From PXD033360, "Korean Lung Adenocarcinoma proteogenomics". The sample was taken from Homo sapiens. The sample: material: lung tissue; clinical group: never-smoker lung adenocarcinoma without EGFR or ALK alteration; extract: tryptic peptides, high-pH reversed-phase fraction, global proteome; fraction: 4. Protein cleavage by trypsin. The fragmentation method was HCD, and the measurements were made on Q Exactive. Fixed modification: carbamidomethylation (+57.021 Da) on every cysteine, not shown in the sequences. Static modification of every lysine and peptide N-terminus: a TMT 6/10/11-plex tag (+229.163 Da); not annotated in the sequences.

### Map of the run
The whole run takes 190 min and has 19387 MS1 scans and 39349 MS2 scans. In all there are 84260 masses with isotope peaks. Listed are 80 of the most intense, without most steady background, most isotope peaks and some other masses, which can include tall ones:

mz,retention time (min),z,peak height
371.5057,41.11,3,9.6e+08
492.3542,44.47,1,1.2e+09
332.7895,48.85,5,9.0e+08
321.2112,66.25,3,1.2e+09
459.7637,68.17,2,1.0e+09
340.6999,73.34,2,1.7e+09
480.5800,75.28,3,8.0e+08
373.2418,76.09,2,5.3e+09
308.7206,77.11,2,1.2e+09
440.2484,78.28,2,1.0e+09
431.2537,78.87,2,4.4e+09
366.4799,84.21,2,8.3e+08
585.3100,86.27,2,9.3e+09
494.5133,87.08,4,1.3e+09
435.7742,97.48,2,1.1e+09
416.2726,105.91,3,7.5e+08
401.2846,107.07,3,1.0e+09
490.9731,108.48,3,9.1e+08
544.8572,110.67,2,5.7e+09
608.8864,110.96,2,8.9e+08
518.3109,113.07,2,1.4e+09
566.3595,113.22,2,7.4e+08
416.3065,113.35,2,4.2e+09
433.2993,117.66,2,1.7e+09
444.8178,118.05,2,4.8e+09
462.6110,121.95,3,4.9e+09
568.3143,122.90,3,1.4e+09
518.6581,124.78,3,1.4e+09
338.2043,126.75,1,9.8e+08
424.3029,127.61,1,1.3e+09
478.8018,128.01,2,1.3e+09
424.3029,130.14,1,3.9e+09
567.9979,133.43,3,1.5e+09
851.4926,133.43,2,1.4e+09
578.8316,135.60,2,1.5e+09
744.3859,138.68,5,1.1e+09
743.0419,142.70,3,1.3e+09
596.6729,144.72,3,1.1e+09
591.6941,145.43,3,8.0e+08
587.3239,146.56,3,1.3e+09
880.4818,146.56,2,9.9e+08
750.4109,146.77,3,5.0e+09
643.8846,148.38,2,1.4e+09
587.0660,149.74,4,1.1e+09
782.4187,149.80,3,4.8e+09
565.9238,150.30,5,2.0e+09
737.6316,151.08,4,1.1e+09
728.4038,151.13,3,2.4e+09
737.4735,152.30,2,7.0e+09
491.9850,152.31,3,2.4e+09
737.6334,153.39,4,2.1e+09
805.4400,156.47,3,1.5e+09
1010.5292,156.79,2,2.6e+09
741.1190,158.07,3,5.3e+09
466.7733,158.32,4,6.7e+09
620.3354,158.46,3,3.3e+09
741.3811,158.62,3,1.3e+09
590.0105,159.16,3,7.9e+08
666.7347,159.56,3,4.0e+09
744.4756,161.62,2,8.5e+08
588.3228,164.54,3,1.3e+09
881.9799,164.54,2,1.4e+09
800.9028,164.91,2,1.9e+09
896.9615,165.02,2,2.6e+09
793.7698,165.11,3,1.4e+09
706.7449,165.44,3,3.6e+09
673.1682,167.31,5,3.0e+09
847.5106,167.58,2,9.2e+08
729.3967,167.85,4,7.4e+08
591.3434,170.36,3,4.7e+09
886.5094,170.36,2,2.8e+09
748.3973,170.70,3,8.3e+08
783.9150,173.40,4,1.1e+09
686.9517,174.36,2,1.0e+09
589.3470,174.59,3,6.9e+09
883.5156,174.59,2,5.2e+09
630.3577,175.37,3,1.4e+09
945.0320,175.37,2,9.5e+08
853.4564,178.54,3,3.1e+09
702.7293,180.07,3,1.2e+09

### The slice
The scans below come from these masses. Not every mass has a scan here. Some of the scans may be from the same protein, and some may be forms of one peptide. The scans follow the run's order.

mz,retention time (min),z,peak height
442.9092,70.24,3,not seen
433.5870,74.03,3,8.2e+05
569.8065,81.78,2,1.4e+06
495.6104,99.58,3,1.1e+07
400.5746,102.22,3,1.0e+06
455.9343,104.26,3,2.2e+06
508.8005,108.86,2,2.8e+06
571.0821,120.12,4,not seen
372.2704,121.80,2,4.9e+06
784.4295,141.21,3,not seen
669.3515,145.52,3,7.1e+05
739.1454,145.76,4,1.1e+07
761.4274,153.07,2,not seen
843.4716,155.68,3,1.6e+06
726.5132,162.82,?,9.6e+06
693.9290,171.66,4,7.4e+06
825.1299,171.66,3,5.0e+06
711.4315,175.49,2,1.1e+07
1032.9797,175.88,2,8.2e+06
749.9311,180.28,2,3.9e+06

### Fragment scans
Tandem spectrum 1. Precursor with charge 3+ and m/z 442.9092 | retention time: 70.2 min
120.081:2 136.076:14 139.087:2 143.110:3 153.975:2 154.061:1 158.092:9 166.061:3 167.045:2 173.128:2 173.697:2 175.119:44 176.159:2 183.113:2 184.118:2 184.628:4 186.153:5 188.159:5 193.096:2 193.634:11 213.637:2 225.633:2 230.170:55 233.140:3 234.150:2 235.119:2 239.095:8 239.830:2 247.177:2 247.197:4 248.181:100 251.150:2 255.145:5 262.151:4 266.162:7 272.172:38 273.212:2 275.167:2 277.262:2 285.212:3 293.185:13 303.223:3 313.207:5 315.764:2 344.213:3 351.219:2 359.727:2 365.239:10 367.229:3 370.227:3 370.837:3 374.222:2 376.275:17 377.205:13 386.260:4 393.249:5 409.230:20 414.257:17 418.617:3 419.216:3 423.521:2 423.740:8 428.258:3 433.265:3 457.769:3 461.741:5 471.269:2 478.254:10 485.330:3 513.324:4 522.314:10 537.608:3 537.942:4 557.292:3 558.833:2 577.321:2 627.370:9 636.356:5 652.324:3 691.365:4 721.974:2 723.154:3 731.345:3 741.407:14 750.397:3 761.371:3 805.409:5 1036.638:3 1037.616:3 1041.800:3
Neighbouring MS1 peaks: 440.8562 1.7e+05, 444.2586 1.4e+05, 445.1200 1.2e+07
Suggested sequence: M(+15.99)TVNNLHPR (confident, 99%)
Source protein: Polymerase delta-interacting protein 3 (POLDIP3, Q9BY77)
Ion assignments:
- 158.092: y1-NH3
- 175.119: y1
- 230.170: cleaved tag
- 255.145: y2-NH3
- 272.172: y2
- 377.205: b1
- 409.230: y3
- 414.257: b2-CH4SO
- 478.254: b2
- 513.324: b3-CH4SO
- 522.314: y4
- 577.321: b3
- 627.370: b4-CH4SO
- 636.356: y5
- 691.365: b4
- 741.407: b5-CH4SO
- 750.397: y6
- 805.409: b5

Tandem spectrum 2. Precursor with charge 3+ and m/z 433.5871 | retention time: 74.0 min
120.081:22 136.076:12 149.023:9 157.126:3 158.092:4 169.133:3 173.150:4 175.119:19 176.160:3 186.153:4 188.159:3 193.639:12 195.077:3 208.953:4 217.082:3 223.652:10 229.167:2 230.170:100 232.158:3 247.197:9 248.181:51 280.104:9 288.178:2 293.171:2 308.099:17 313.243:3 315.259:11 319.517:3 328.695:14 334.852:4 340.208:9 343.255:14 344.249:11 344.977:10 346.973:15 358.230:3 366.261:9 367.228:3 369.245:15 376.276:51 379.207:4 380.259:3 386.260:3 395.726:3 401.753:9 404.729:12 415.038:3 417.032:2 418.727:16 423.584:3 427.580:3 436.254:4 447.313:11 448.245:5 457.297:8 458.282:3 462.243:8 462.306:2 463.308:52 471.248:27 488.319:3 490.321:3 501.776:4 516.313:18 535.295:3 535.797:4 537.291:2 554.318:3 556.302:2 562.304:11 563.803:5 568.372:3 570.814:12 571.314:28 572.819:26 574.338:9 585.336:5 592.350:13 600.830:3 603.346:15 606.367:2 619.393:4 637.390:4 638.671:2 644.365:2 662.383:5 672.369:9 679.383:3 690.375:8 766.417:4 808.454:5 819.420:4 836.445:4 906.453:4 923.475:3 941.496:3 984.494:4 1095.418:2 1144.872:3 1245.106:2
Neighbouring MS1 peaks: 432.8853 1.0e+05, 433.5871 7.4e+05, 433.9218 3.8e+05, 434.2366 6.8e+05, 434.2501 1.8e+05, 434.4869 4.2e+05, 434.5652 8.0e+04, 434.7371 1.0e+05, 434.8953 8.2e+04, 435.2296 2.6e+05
Suggested sequence: RFSSESK (fairly confident, 90%)
Source protein: Centromere protein C (CENPC, Q03188)
Ion assignments:
- 120.081: Imm-F
- 193.639: b1^2
- 230.170: cleaved tag
- 232.158: y2^2
- 376.276: y1
- 418.727: b5^2
- 427.580: precursor-H2O^3
- 448.245: y6-H2O^2
- 462.243: b6^2
- 463.308: y2
- 516.313: b2-NH3
- 574.338: y3-H2O
- 592.350: y3
- 603.346: b3-NH3
- 679.383: y4
- 690.375: b4-NH3
- 766.417: y5
- 808.454: a5
- 819.420: b5-NH3
- 836.445: b5
- 906.453: b6-NH3
- 923.475: b6

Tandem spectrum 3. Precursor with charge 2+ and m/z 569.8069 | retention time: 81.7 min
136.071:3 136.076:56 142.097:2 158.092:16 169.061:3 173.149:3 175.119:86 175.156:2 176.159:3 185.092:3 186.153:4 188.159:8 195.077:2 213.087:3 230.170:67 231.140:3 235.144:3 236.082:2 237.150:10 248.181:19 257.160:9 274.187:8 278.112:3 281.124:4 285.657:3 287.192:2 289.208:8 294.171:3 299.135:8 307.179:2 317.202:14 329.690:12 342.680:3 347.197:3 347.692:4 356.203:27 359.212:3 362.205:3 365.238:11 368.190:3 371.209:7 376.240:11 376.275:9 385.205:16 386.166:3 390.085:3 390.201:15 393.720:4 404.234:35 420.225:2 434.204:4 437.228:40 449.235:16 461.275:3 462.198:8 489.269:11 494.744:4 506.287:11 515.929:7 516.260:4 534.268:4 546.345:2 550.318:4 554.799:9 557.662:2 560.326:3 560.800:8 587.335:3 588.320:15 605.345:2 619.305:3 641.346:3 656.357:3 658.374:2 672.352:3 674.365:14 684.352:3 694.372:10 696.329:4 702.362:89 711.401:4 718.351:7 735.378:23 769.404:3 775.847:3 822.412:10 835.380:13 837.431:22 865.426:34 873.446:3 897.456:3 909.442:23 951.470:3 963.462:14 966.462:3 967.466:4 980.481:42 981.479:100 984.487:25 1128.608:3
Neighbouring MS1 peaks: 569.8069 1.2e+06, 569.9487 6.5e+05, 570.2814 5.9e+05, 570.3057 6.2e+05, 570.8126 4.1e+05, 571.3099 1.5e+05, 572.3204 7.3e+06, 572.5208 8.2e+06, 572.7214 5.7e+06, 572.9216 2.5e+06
Suggested sequence: SSPSNYVR (confident, 99%)
Source protein: N-acetyllactosaminide beta-1,3-N-acetylglucosaminyltransferase 3 (B3GNT3, Q9Y2A9)
Ion assignments:
- 136.076: Imm-Y
- 158.092: y1-NH3
- 175.119: y1
- 230.170: cleaved tag
- 257.160: y2-NH3
- 274.187: y2
- 281.124: int(PSN-H2O)
- 289.208: a1
- 299.135: int(PSN)
- 317.202: b1
- 368.190: y6^2
- 376.240: a2
- 386.166: int(SPSN)
- 404.234: b2
- 420.225: y3-NH3
- 462.198: int(PSNY)
- 534.268: y4-NH3
- 560.326: a4
- 560.800: precursor-H2O^2
- 588.320: b4
- 674.365: a5
- 684.352: b5-H2O
- 702.362: b5
- 718.351: y6-NH3
- 735.378: y6
- 822.412: y7
- 837.431: a6
- 865.426: b6

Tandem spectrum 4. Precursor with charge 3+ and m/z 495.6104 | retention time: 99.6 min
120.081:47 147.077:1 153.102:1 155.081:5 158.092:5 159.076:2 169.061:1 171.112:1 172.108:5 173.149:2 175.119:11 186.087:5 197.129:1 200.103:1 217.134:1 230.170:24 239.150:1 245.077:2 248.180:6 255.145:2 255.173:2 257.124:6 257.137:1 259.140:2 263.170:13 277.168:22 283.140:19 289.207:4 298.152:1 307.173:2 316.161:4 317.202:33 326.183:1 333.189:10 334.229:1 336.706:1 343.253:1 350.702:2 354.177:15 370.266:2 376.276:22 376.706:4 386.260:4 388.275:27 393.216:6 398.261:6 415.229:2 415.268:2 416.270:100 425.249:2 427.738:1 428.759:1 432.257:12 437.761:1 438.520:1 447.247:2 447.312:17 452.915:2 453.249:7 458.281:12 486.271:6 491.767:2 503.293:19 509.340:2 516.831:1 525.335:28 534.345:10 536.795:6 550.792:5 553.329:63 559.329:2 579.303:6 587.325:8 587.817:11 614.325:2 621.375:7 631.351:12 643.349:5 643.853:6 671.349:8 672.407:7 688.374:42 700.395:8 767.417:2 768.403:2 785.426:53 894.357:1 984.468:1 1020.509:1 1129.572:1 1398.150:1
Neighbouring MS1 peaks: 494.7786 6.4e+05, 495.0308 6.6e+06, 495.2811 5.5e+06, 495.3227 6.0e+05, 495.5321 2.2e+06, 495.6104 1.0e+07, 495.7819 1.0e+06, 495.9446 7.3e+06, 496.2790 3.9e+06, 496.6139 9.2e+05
Suggested sequence: SVHFPGQAVGTR (confident, 99%)
Source protein: Glutamine--fructose-6-phosphate aminotransferase [isomerizing] 1 (GFPT1, Q06210)
Ion assignments:
- 120.081: Imm-F
- 155.081: int(PG)
- 158.092: y1-NH3
- 159.076: int(GT)
- 171.112: int(AV)
- 172.108: int(QA-CO)
- 175.119: y1
- 186.087: int(GQ)
- 200.103: int(QA)
- 230.170: cleaved tag
- 257.124: int(GQA)
- 259.140: y2-NH3
- 277.168: b3^2
- 283.140: int(PGQ)
- 289.207: a1
- 307.173: y6-H2O^2
- 316.161: y3-NH3
- 317.202: b1
- 333.189: y3
- 350.702: b4^2
- 354.177: int(PGQA)
- 388.275: a2
- 393.216: y8^2
- 398.261: b2-H2O
- 415.229: y4-NH3
- 416.270: b2
- 427.738: b6^2
- 432.257: y4
- 486.271: y5-NH3
- 491.767: b7^2
- 503.293: y5
- 525.335: a3
- 553.329: b3
- 614.325: y6-NH3
- 631.351: y6
- 671.349: y7-NH3
- 672.407: a4
- 688.374: y7
- 700.395: b4
- 767.417: y8-H2O
- 768.403: y8-NH3
- 785.426: y8

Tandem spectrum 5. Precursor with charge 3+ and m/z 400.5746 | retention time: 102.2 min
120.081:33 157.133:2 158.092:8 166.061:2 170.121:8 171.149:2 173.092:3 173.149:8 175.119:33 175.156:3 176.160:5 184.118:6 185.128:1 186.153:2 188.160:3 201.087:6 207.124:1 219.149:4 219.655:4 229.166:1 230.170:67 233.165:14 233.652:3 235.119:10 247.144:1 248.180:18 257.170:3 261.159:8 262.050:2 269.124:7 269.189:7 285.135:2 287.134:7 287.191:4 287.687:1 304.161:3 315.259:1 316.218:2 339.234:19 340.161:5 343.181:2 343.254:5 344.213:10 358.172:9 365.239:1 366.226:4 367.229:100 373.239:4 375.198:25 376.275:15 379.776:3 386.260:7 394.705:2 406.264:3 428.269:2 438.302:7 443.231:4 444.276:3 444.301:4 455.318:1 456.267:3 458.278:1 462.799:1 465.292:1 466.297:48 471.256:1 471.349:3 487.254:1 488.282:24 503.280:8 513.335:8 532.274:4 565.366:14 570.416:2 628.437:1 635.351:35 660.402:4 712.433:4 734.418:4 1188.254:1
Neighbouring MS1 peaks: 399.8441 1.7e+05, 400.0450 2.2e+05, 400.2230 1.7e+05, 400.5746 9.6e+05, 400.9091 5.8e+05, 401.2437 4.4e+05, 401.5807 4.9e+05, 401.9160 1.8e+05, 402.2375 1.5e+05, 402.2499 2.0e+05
Suggested sequence: HVVFIAQ(+0.98)R (confident, 99%)
Source protein: Small ribosomal subunit protein eS7 (RPS7, P62081)
Ion assignments:
- 120.081: Imm-F
- 157.133: int(IA-CO)
- 158.092: y1-NH3
- 173.092: int(AQ(+0.98)-CO)
- 175.119: y1
- 184.118: b1^2
- 185.128: int(IA)
- 201.087: int(AQ(+0.98))
- 219.149: int(VF-CO)
- 230.170: cleaved tag
- 233.165: int(FI-CO)
- 233.652: b2^2
- 247.144: int(VF)
- 261.159: int(FI)
- 287.134: y2-NH3
- 304.161: y2
- 339.234: a1
- 358.172: y3-NH3
- 367.229: b1
- 375.198: y3
- 438.302: a2
- 466.297: b2
- 471.256: y4-NH3
- 488.282: y4
- 565.366: b3
- 635.351: y5
- 712.433: b4
- 734.418: y6

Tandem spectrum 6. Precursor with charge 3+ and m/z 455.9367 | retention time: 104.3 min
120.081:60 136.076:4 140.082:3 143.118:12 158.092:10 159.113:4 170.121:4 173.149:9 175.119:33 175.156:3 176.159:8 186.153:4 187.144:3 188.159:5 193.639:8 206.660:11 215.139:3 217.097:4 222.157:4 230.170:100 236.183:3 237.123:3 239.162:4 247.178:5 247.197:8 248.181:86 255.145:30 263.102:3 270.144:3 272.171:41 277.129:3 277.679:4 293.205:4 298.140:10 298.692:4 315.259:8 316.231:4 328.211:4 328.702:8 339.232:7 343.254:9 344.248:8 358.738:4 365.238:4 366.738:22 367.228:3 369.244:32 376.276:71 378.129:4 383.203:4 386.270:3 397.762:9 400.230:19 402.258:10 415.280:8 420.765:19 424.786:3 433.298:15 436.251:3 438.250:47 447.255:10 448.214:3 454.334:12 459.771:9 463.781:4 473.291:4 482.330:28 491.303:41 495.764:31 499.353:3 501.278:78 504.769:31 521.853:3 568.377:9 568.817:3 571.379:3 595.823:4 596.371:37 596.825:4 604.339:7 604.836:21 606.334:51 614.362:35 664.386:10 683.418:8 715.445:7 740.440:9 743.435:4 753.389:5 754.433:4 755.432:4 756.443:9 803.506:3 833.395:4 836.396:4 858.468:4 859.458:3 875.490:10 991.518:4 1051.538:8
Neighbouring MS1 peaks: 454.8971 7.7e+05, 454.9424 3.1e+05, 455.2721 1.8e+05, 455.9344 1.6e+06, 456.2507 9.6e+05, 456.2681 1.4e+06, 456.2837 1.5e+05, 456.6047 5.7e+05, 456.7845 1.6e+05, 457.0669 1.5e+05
Suggested sequence: RLNFDDK (confident, 98%)
Source protein: Centromere protein C (CENPC, Q03188)
Ion assignments:
- 120.081: Imm-F
- 193.639: b1^2
- 230.170: cleaved tag
- 298.692: b3-NH3^2
- 376.276: y1
- 378.129: int(FDD)
- 386.270: b1
- 438.250: b5^2
- 473.291: y2-H2O
- 482.330: b2-NH3
- 491.303: y2
- 495.764: b6^2
- 499.353: b2
- 596.371: b3-NH3
- 606.334: y3
- 743.435: b4-NH3
- 753.389: y4
- 858.468: b5-NH3
- 875.490: b5

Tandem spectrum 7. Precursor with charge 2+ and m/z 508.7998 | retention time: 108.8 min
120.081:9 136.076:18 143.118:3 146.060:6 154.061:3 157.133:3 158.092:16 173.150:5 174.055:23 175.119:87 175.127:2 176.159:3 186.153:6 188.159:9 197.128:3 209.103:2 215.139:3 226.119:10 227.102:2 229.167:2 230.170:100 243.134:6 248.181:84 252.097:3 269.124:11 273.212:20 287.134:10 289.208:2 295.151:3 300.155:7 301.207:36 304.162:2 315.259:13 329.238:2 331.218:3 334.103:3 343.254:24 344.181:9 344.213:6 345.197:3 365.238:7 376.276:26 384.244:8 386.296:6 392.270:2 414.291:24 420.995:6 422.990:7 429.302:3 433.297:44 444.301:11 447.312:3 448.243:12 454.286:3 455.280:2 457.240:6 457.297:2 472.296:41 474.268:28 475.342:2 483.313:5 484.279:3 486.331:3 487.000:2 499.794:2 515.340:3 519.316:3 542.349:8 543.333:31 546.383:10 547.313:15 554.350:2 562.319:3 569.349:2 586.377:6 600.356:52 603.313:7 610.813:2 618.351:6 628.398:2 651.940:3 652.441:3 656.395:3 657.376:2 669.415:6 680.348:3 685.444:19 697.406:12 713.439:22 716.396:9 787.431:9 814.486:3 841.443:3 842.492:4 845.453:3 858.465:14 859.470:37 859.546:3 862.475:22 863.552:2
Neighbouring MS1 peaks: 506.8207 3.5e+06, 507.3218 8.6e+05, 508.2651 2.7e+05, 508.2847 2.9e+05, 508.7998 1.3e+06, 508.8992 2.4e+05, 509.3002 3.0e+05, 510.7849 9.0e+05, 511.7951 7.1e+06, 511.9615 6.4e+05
Suggested sequence: ALEGLER (fairly confident, 95%)
Source protein: Acyl-coenzyme A diphosphatase NUDT19 (NUDT19, A8MXV4)
Ion assignments:
- 158.092: y1-NH3
- 175.119: y1
- 230.170: cleaved tag
- 273.212: a1
- 287.134: y2-NH3
- 300.155: int(LEG)
- 301.207: b1
- 304.162: y2
- 386.296: a2
- 414.291: b2
- 457.240: y4-NH3
- 474.268: y4
- 499.794: precursor-H2O^2
- 515.340: a3
- 543.333: b3
- 600.356: b4
- 603.313: y5
- 685.444: a5
- 713.439: b5
- 716.396: y6

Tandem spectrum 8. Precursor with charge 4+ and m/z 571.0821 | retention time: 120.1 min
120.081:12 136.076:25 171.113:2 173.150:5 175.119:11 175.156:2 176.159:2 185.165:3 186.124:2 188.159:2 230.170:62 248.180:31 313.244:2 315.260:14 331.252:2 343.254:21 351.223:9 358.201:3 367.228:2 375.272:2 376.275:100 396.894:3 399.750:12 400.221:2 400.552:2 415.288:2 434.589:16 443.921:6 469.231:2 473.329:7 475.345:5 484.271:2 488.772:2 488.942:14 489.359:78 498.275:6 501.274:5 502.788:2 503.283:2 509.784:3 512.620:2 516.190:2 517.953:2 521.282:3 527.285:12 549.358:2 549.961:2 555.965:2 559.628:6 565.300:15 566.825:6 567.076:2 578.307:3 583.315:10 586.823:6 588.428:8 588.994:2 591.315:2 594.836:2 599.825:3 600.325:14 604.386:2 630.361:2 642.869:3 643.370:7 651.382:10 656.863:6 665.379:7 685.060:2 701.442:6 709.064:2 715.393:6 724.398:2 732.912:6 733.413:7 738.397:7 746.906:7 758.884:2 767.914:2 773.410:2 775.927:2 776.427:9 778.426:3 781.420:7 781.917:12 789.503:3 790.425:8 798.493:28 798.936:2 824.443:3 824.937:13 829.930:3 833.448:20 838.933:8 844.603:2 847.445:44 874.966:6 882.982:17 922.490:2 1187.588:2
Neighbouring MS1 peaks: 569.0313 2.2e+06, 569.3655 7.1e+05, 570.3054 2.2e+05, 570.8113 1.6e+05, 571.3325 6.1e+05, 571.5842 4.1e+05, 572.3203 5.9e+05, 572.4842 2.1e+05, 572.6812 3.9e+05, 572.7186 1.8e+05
Suggested sequence: AREEFRPTIYSNVIK (confident, 99%)
Source protein: Guanine nucleotide-binding protein subunit alpha-13 (GNA13, Q14344)
Ion assignments:
- 120.081: Imm-F
- 136.076: Imm-Y
- 230.170: cleaved tag
- 358.201: b4^2
- 376.275: y1
- 443.921: b9^3
- 489.359: y2
- 498.275: b10^3
- 501.274: b6-NH3^2
- 509.784: b6^2
- 527.285: b11^3
- 565.300: b12^3
- 566.825: precursor-NH3^4
- 567.076: precursor-NH3^4 isotope
- 588.428: y3
- 599.825: b8-H2O^2
- 600.325: b8-NH3^2
- 656.863: b9-NH3^2
- 665.379: b9^2
- 715.393: b4
- 738.397: b10-NH3^2
- 746.906: b10^2
- 781.420: b11-H2O^2
- 781.917: b11-NH3^2
- 789.503: y5
- 790.425: b11^2
- 838.933: b12-NH3^2
- 847.445: b12^2

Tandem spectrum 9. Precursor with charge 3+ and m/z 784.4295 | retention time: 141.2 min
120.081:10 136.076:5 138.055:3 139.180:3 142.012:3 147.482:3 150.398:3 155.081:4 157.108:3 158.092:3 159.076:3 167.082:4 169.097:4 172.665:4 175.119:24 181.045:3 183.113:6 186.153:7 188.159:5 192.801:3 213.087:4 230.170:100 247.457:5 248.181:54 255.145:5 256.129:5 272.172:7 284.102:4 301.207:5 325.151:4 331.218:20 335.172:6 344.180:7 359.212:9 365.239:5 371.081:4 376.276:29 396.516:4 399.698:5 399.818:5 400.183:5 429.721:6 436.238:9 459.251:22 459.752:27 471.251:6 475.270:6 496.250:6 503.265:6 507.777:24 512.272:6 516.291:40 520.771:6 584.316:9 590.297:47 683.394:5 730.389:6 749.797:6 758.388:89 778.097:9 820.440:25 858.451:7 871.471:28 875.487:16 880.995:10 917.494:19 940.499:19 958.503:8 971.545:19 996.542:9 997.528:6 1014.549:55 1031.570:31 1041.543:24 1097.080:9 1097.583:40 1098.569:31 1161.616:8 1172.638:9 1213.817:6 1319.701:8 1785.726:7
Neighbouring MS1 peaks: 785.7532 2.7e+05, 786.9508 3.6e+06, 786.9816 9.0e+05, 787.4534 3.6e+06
Suggested sequence: EGSSPALSTLFPPPRAPGSPR at M+1 (confident, 99%)
Source protein: Solute carrier family 12 member 9 (SLC12A9, Q9BXP2)
Ion assignments:
- 120.081: Imm-F
- 155.081: int(PG)
- 157.108: y1-H2O
- 158.092: y1-NH3
- 169.097: int(PA)
- 175.119: y1
- 230.170: cleaved tag
- 255.145: y2-NH3
- 256.129: int(SPA)
- 272.172: y2
- 331.218: a1
- 359.212: b1
- 459.251: y9-NH3^2
- 459.752: y9-NH3^2 isotope
- 475.270: a3
- 496.250: y5-NH3
- 503.265: b3
- 507.777: y10-NH3^2
- 516.291: y10^2
- 584.316: y6
- 590.297: b4
- 730.389: a6
- 758.388: b6
- 778.097: precursor-H2O^3
- 820.440: y8-NH3
- 871.471: b7
- 880.995: y17^2
- 917.494: y9-NH3
- 940.499: b8-H2O
- 958.503: b8
- 996.542: b18^2
- 1014.549: y10-NH3
- 1031.570: y10
- 1041.543: b9-H2O
- 1161.616: y11-NH3
- 1172.638: b10
- 1319.701: b11

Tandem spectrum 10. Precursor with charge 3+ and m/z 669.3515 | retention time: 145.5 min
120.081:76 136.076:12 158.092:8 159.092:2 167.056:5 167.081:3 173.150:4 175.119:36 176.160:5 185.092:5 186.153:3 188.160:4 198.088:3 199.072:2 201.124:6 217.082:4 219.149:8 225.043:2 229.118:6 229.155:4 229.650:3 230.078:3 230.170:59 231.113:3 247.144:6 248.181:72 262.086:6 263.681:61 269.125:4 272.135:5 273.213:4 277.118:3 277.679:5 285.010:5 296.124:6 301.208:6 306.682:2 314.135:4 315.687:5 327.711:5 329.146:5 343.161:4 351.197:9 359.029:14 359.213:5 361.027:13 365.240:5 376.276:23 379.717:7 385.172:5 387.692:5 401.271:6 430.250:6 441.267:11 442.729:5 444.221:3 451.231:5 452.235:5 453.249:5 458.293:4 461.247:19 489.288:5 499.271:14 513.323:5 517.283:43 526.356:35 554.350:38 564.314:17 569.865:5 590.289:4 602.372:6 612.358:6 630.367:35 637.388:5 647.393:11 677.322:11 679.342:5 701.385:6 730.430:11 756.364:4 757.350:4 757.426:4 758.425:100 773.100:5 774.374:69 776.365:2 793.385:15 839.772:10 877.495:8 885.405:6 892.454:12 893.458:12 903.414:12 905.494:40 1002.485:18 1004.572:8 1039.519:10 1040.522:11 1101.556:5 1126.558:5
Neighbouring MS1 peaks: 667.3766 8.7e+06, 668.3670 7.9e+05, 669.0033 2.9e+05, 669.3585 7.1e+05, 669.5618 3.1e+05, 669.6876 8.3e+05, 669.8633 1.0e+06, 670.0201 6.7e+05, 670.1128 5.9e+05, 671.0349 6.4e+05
Suggested sequence: EASLQFVVEPSEATNR (confident, 99%)
Source protein: Centromere protein C (CENPC, Q03188)
Ion assignments:
- 120.081: Imm-F
- 158.092: y1-NH3
- 167.081: int(PS-H2O)
- 175.119: y1
- 185.092: int(PS)
- 199.072: int(SE-H2O)
- 201.124: int(SL)
- 217.082: int(SE)
- 219.149: int(FV-CO)
- 229.118: int(VE)
- 230.170: cleaved tag
- 247.144: int(FV)
- 272.135: y2-NH3
- 296.124: int(EPS-H2O)
- 314.135: int(EPS)
- 359.213: b1
- 385.172: int(PSEA)
- 387.692: y7^2
- 430.250: b2
- 444.221: y4-NH3
- 461.247: y4
- 489.288: a3
- 499.271: b3-H2O
- 517.283: b3
- 590.289: y5
- 602.372: a4
- 612.358: b4-H2O
- 630.367: b4
- 677.322: y6
- 730.430: a5
- 756.364: y7-H2O
- 757.350: y7-NH3
- 758.425: b5
- 774.374: y7
- 877.495: a6
- 885.405: y8-H2O
- 903.414: y8
- 905.494: b6
- 1002.485: y9
- 1004.572: b7
- 1101.556: y10

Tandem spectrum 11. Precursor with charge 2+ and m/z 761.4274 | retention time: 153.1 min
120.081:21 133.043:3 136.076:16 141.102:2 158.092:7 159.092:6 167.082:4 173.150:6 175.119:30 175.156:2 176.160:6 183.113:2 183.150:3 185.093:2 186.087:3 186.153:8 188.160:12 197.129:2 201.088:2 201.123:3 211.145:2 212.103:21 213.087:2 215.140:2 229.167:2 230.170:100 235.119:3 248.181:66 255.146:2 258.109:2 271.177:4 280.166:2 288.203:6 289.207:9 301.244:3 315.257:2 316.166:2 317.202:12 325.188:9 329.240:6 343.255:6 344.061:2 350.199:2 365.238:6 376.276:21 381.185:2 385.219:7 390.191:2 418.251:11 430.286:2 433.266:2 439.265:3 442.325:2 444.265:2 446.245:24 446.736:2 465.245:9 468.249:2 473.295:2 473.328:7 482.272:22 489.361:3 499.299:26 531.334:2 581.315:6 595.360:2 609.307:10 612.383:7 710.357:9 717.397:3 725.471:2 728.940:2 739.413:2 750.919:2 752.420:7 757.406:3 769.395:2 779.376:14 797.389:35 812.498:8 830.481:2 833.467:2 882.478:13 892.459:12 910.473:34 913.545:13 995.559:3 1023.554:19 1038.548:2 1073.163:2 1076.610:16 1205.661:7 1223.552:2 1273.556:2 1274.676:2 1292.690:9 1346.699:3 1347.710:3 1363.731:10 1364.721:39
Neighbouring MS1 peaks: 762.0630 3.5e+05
Suggested sequence: SEYTSLIPNLR (confident, 99%)
Source protein: Low-density lipoprotein receptor (LDLR, P01130)
Ion assignments:
- 136.076: Imm-Y
- 158.092: y1-NH3
- 175.119: y1
- 183.113: int(SL-H2O)
- 183.150: int(IP-CO)
- 201.123: int(SL)
- 211.145: int(IP)
- 212.103: int(PN)
- 230.170: cleaved tag
- 271.177: y2-NH3
- 288.203: y2
- 289.207: a1
- 317.202: b1
- 325.188: int(IPN)
- 385.219: y3-NH3
- 418.251: a2
- 446.245: b2
- 482.272: y4-NH3
- 499.299: y4
- 581.315: a3
- 595.360: y5-NH3
- 609.307: b3
- 612.383: y5
- 710.357: b4
- 725.471: y6
- 752.420: precursor-H2O^2
- 769.395: a5
- 779.376: b5-H2O
- 797.389: b5
- 812.498: y7
- 882.478: a6
- 892.459: b6-H2O
- 910.473: b6
- 913.545: y8
- 995.559: a7
- 1023.554: b7
- 1076.610: y9
- 1205.661: y10

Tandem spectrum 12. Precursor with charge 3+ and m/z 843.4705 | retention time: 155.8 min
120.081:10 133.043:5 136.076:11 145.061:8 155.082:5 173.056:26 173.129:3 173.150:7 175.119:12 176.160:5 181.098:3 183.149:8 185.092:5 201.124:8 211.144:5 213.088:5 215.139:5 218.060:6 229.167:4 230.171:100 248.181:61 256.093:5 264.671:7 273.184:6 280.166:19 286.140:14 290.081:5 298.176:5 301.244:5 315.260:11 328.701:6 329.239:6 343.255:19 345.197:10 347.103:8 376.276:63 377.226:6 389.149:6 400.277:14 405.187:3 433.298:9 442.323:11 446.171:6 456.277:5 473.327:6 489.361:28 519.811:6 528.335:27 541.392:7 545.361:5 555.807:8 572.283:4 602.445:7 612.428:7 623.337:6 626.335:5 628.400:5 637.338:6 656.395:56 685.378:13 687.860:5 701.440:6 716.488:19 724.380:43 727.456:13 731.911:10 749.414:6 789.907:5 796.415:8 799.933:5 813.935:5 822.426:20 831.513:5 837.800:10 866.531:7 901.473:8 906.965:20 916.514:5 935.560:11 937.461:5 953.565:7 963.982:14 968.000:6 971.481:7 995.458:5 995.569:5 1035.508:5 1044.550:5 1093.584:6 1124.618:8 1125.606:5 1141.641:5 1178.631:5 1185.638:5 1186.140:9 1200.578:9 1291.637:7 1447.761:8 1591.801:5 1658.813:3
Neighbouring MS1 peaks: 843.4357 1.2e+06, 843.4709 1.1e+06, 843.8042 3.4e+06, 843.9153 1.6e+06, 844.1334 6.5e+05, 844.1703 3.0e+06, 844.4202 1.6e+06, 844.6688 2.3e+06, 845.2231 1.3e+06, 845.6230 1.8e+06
Suggested sequence: LVVADREEVEQEADNILK (confident, 99%)
Source protein: Diphthine methyl ester synthase (DPH5, Q9H2P9)
Ion assignments:
- 230.171: cleaved tag
- 286.140: int(VAD)
- 315.260: a1
- 343.255: b1
- 376.276: y1
- 442.323: b2
- 489.361: y2
- 541.392: b3
- 602.445: y3
- 612.428: b4
- 685.378: b10^2
- 716.488: y4
- 727.456: b5
- 749.414: b11^2
- 813.935: b12^2
- 831.513: y5
- 837.800: precursor-NH3^3
- 866.531: b6-NH3
- 901.473: y13^2
- 906.965: b14^2
- 963.982: b15^2
- 995.569: b7-NH3
- 1093.584: y17^2
- 1124.618: b8-NH3
- 1141.641: b8

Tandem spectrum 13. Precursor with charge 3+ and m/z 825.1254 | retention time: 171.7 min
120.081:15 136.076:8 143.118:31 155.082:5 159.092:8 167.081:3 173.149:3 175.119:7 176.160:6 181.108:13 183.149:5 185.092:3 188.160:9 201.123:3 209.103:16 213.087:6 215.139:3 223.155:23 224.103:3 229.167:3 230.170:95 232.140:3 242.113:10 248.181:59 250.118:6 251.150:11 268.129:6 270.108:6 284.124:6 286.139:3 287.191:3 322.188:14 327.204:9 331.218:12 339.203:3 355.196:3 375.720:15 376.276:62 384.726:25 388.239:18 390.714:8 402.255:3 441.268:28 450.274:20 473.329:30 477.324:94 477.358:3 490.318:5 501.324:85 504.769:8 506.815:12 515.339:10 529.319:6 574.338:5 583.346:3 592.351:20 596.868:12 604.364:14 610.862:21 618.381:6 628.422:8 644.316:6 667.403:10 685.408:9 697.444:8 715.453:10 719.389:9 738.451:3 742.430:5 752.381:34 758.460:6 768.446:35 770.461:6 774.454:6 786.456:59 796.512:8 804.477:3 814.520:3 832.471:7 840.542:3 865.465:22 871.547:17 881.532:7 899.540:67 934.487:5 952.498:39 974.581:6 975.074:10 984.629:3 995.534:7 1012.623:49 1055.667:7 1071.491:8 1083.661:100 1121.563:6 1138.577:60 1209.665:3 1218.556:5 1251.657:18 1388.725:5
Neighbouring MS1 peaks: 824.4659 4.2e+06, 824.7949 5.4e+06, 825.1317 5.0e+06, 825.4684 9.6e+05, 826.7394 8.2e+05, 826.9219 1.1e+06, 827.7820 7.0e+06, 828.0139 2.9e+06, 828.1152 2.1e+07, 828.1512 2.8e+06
Suggested sequence: TGLPSTLLAHIWSLCDTK at M+2 (fairly confident, 90%)
Source protein: Epidermal growth factor receptor substrate 15 (EPS15, P42566)
Ion assignments:
- 159.092: Imm-W
- 167.081: int(PS-H2O)
- 181.108: int(AH-CO)
- 185.092: int(PS)
- 201.123: int(SL)
- 209.103: int(AH)
- 215.139: int(TL)
- 223.155: int(HI-CO)
- 230.170: cleaved tag
- 251.150: int(HI)
- 268.129: int(PST-H2O)
- 286.139: int(PST)
- 322.188: int(LAH)
- 331.218: b1
- 355.196: int(GLPS)
- 376.276: y1
- 388.239: b2
- 473.329: a3
- 477.324: y2
- 501.324: b3
- 574.338: y3-H2O
- 583.346: int(PSTLLA)
- 592.351: y3
- 610.862: b10^2
- 667.403: b11^2
- 685.408: b5
- 752.381: y4
- 758.460: a6
- 768.446: b6-H2O
- 786.456: b6
- 865.465: y5
- 871.547: a7
- 881.532: b7-H2O
- 899.540: b7
- 934.487: y6-H2O
- 952.498: y6
- 984.629: a8
- 1012.623: b8
- 1055.667: a9
- 1083.661: b9
- 1138.577: y7
- 1251.657: y8
- 1388.725: y9

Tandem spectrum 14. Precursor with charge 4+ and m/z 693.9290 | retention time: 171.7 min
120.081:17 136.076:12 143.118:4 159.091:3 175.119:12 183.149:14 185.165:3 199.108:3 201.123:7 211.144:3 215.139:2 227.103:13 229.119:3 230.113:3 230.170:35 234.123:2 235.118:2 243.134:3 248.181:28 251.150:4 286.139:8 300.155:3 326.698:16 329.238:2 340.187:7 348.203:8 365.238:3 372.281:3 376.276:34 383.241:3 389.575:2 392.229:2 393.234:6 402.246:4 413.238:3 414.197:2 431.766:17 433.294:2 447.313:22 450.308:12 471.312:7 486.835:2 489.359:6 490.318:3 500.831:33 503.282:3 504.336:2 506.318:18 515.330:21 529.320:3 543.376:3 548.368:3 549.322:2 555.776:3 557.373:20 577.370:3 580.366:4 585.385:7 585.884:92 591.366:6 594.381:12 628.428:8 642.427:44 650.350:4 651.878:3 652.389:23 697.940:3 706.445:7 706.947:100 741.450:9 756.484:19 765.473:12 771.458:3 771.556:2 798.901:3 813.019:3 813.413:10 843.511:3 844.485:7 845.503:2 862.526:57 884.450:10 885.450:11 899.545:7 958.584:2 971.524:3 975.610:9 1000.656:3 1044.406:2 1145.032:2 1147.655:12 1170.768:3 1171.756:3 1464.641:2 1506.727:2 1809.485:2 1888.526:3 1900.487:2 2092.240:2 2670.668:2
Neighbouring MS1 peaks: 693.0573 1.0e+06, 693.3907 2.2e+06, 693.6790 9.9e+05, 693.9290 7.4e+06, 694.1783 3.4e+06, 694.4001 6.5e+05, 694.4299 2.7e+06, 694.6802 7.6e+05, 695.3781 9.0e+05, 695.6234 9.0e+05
Suggested sequence: KLAQTLGLEVLGDIPLHLNIR at M+1 (confident, 99%)
Source protein: Iron-sulfur cluster transfer protein NUBPL (NUBPL, Q8TB37)
Ion assignments:
- 175.119: y1
- 183.149: int(IP-CO)
- 201.123: int(EV-CO)
- 211.144: int(IP)
- 215.139: int(TL)
- 229.119: int(EV)
- 230.113: int(QT)
- 230.170: cleaved tag
- 243.134: int(LE)
- 251.150: int(LH)
- 286.139: int(LGD)
- 300.155: int(GLE)
- 326.698: y5^2
- 348.203: int(PLH)
- 383.241: y6^2
- 402.246: y3
- 413.238: int(LGLE)
- 431.766: y7^2
- 450.308: b4^2
- 500.831: b5^2
- 515.330: y4
- 548.368: b6-H2O^2
- 557.373: b6^2
- 577.370: b7-NH3^2
- 585.884: b7^2
- 642.427: b8^2
- 652.389: y5
- 697.940: b9-H2O^2
- 706.947: b9^2
- 756.484: b10^2
- 765.473: y6
- 771.556: b3
- 813.019: b11^2
- 845.503: y7-NH3
- 862.526: y7
- 958.584: y8-NH3
- 975.610: y8
- 1000.656: b5
- 1147.655: y10
- 1170.768: b7

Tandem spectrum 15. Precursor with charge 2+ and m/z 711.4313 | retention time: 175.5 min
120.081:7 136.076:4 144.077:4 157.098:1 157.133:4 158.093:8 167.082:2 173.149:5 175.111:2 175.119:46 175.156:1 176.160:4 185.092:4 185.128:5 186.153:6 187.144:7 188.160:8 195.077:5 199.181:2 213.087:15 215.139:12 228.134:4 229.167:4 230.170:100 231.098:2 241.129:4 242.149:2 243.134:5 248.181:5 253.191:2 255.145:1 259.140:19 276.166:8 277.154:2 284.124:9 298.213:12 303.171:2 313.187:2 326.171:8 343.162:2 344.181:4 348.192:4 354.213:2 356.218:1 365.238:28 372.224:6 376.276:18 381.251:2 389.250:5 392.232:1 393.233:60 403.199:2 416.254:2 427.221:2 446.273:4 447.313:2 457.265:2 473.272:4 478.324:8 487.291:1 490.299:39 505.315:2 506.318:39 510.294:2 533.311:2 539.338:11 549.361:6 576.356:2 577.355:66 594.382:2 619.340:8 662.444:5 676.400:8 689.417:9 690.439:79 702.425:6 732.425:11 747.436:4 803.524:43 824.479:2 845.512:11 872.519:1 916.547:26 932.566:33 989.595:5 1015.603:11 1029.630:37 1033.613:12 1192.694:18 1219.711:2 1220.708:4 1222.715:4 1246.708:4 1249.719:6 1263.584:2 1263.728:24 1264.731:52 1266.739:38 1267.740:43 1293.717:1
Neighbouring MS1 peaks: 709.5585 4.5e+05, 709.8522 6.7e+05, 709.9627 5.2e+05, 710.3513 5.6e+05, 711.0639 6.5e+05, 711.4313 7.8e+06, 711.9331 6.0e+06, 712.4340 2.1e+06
Suggested sequence: YLALLETLTR (confident, 99%)
Source protein: Solute carrier family 12 member 9 (SLC12A9, Q9BXP2)
Ion assignments:
- 136.076: Imm-Y
- 157.133: int(LA-CO)
- 158.093: y1-NH3
- 175.119: y1
- 185.128: int(LA)
- 187.144: int(TL-CO)
- 213.087: int(ET-H2O)
- 215.139: int(TL)
- 230.170: cleaved tag
- 231.098: int(ET)
- 243.134: int(LE)
- 259.140: y2-NH3
- 276.166: y2
- 298.213: int(LAL)
- 326.171: int(LET-H2O)
- 344.181: int(LET)
- 356.218: int(LLE)
- 365.238: a1
- 372.224: y3-NH3
- 389.250: y3
- 393.233: b1
- 457.265: int(LLET)
- 473.272: y4-NH3
- 478.324: a2
- 490.299: y4
- 506.318: b2
- 549.361: a3
- 577.355: b3
- 619.340: y5
- 662.444: a4
- 690.439: b4
- 702.425: precursor-H2O^2
- 732.425: y6
- 803.524: b5
- 845.512: y7
- 916.547: y8
- 932.566: b6
- 1015.603: b7-H2O
- 1029.630: y9
- 1033.613: b7

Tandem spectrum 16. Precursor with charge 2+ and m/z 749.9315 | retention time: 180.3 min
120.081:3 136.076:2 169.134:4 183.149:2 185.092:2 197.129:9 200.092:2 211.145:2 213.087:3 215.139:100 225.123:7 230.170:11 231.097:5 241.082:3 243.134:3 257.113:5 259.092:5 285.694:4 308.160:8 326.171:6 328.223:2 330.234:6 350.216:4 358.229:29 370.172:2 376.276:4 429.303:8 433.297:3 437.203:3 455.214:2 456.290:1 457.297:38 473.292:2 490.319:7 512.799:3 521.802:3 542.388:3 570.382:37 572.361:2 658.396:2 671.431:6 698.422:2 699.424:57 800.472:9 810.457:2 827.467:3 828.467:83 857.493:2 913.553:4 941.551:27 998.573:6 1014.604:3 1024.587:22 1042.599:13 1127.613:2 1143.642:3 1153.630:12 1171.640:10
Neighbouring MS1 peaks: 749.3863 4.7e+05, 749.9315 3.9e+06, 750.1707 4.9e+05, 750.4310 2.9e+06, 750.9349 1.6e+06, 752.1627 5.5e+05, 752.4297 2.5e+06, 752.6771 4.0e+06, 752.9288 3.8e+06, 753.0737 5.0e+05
Suggested sequence: QVLEELTELPV (confident, 99%)
Source protein: Glutamine--fructose-6-phosphate aminotransferase [isomerizing] 1 (GFPT1, Q06210) (or a close relative)
Ion assignments:
- 183.149: int(LP-CO)
- 197.129: y2-H2O
- 211.145: int(LP)
- 213.087: int(TE-H2O)
- 215.139: y2
- 225.123: int(LE-H2O)
- 230.170: cleaved tag
- 231.097: int(TE)
- 241.082: int(EE-H2O)
- 243.134: int(LE)
- 259.092: int(EE)
- 328.223: y3
- 330.234: a1
- 358.229: b1
- 429.303: a2
- 457.297: b2
- 542.388: a3
- 570.382: b3
- 671.431: a4
- 699.424: b4
- 800.472: a5
- 810.457: b5-H2O
- 828.467: b5
- 913.553: a6
- 941.551: b6
- 1014.604: a7
- 1024.587: b7-H2O
- 1042.599: b7
- 1143.642: a8
- 1153.630: b8-H2O
- 1171.640: b8

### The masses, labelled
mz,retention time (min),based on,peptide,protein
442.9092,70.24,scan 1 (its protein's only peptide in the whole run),M(+15.99)TVNNLHPR,POLDIP3 (rests on one peptide)
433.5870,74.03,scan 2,RFSSESK,CENPC
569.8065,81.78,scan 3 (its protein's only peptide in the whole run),SSPSNYVR,B3GNT3 (rests on one peptide)
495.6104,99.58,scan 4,SVHFPGQAVGTR,GFPT1
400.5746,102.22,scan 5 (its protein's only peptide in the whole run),HVVFIAQ(+0.98)R,RPS7 (rests on one peptide)
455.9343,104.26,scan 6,RLNFDDK,CENPC
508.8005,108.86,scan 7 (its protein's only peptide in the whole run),ALEGLER,NUDT19 (rests on one peptide)
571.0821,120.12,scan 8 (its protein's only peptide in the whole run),AREEFRPTIYSNVIK,GNA13 (rests on one peptide)
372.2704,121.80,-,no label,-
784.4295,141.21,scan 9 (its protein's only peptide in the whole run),EGSSPALSTLFPPPRAPGSPR at M+1,SLC12A9 (rests on one peptide)
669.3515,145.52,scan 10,EASLQFVVEPSEATNR,CENPC
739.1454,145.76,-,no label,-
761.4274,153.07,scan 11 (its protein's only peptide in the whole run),SEYTSLIPNLR,LDLR (rests on one peptide)
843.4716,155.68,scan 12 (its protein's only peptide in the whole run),LVVADREEVEQEADNILK,DPH5 (rests on one peptide)
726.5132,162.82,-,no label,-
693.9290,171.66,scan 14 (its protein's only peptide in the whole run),KLAQTLGLEVLGDIPLHLNIR at M+1,NUBPL (rests on one peptide)
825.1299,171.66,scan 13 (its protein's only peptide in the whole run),TGLPSTLLAHIWSLCDTK at M+2,EPS15 (rests on one peptide)
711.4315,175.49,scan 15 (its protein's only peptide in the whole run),YLALLETLTR,SLC12A9 (rests on one peptide)
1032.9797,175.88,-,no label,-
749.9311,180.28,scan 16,QVLEELTELPV,GFPT1 (or a close relative)

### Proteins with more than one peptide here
- Scans 2, 6 and 10: 3 peptides of Centromere protein C (CENPC, Q03188). These scans cover residues 94-109, 206-212 and 499-505 of its 943 residues.
- Scans 4 and 16: 2 peptides of Glutamine--fructose-6-phosphate aminotransferase [isomerizing] 1 (GFPT1, Q06210). These scans cover residues 191-202 and 404-414 of its 699 residues. 1 of the peptides could also come from a close relative.
- Scans 9 and 15: 2 peptides of Solute carrier family 12 member 9 (SLC12A9, Q9BXP2). These scans cover residues 656-676 and 886-895 of its 914 residues.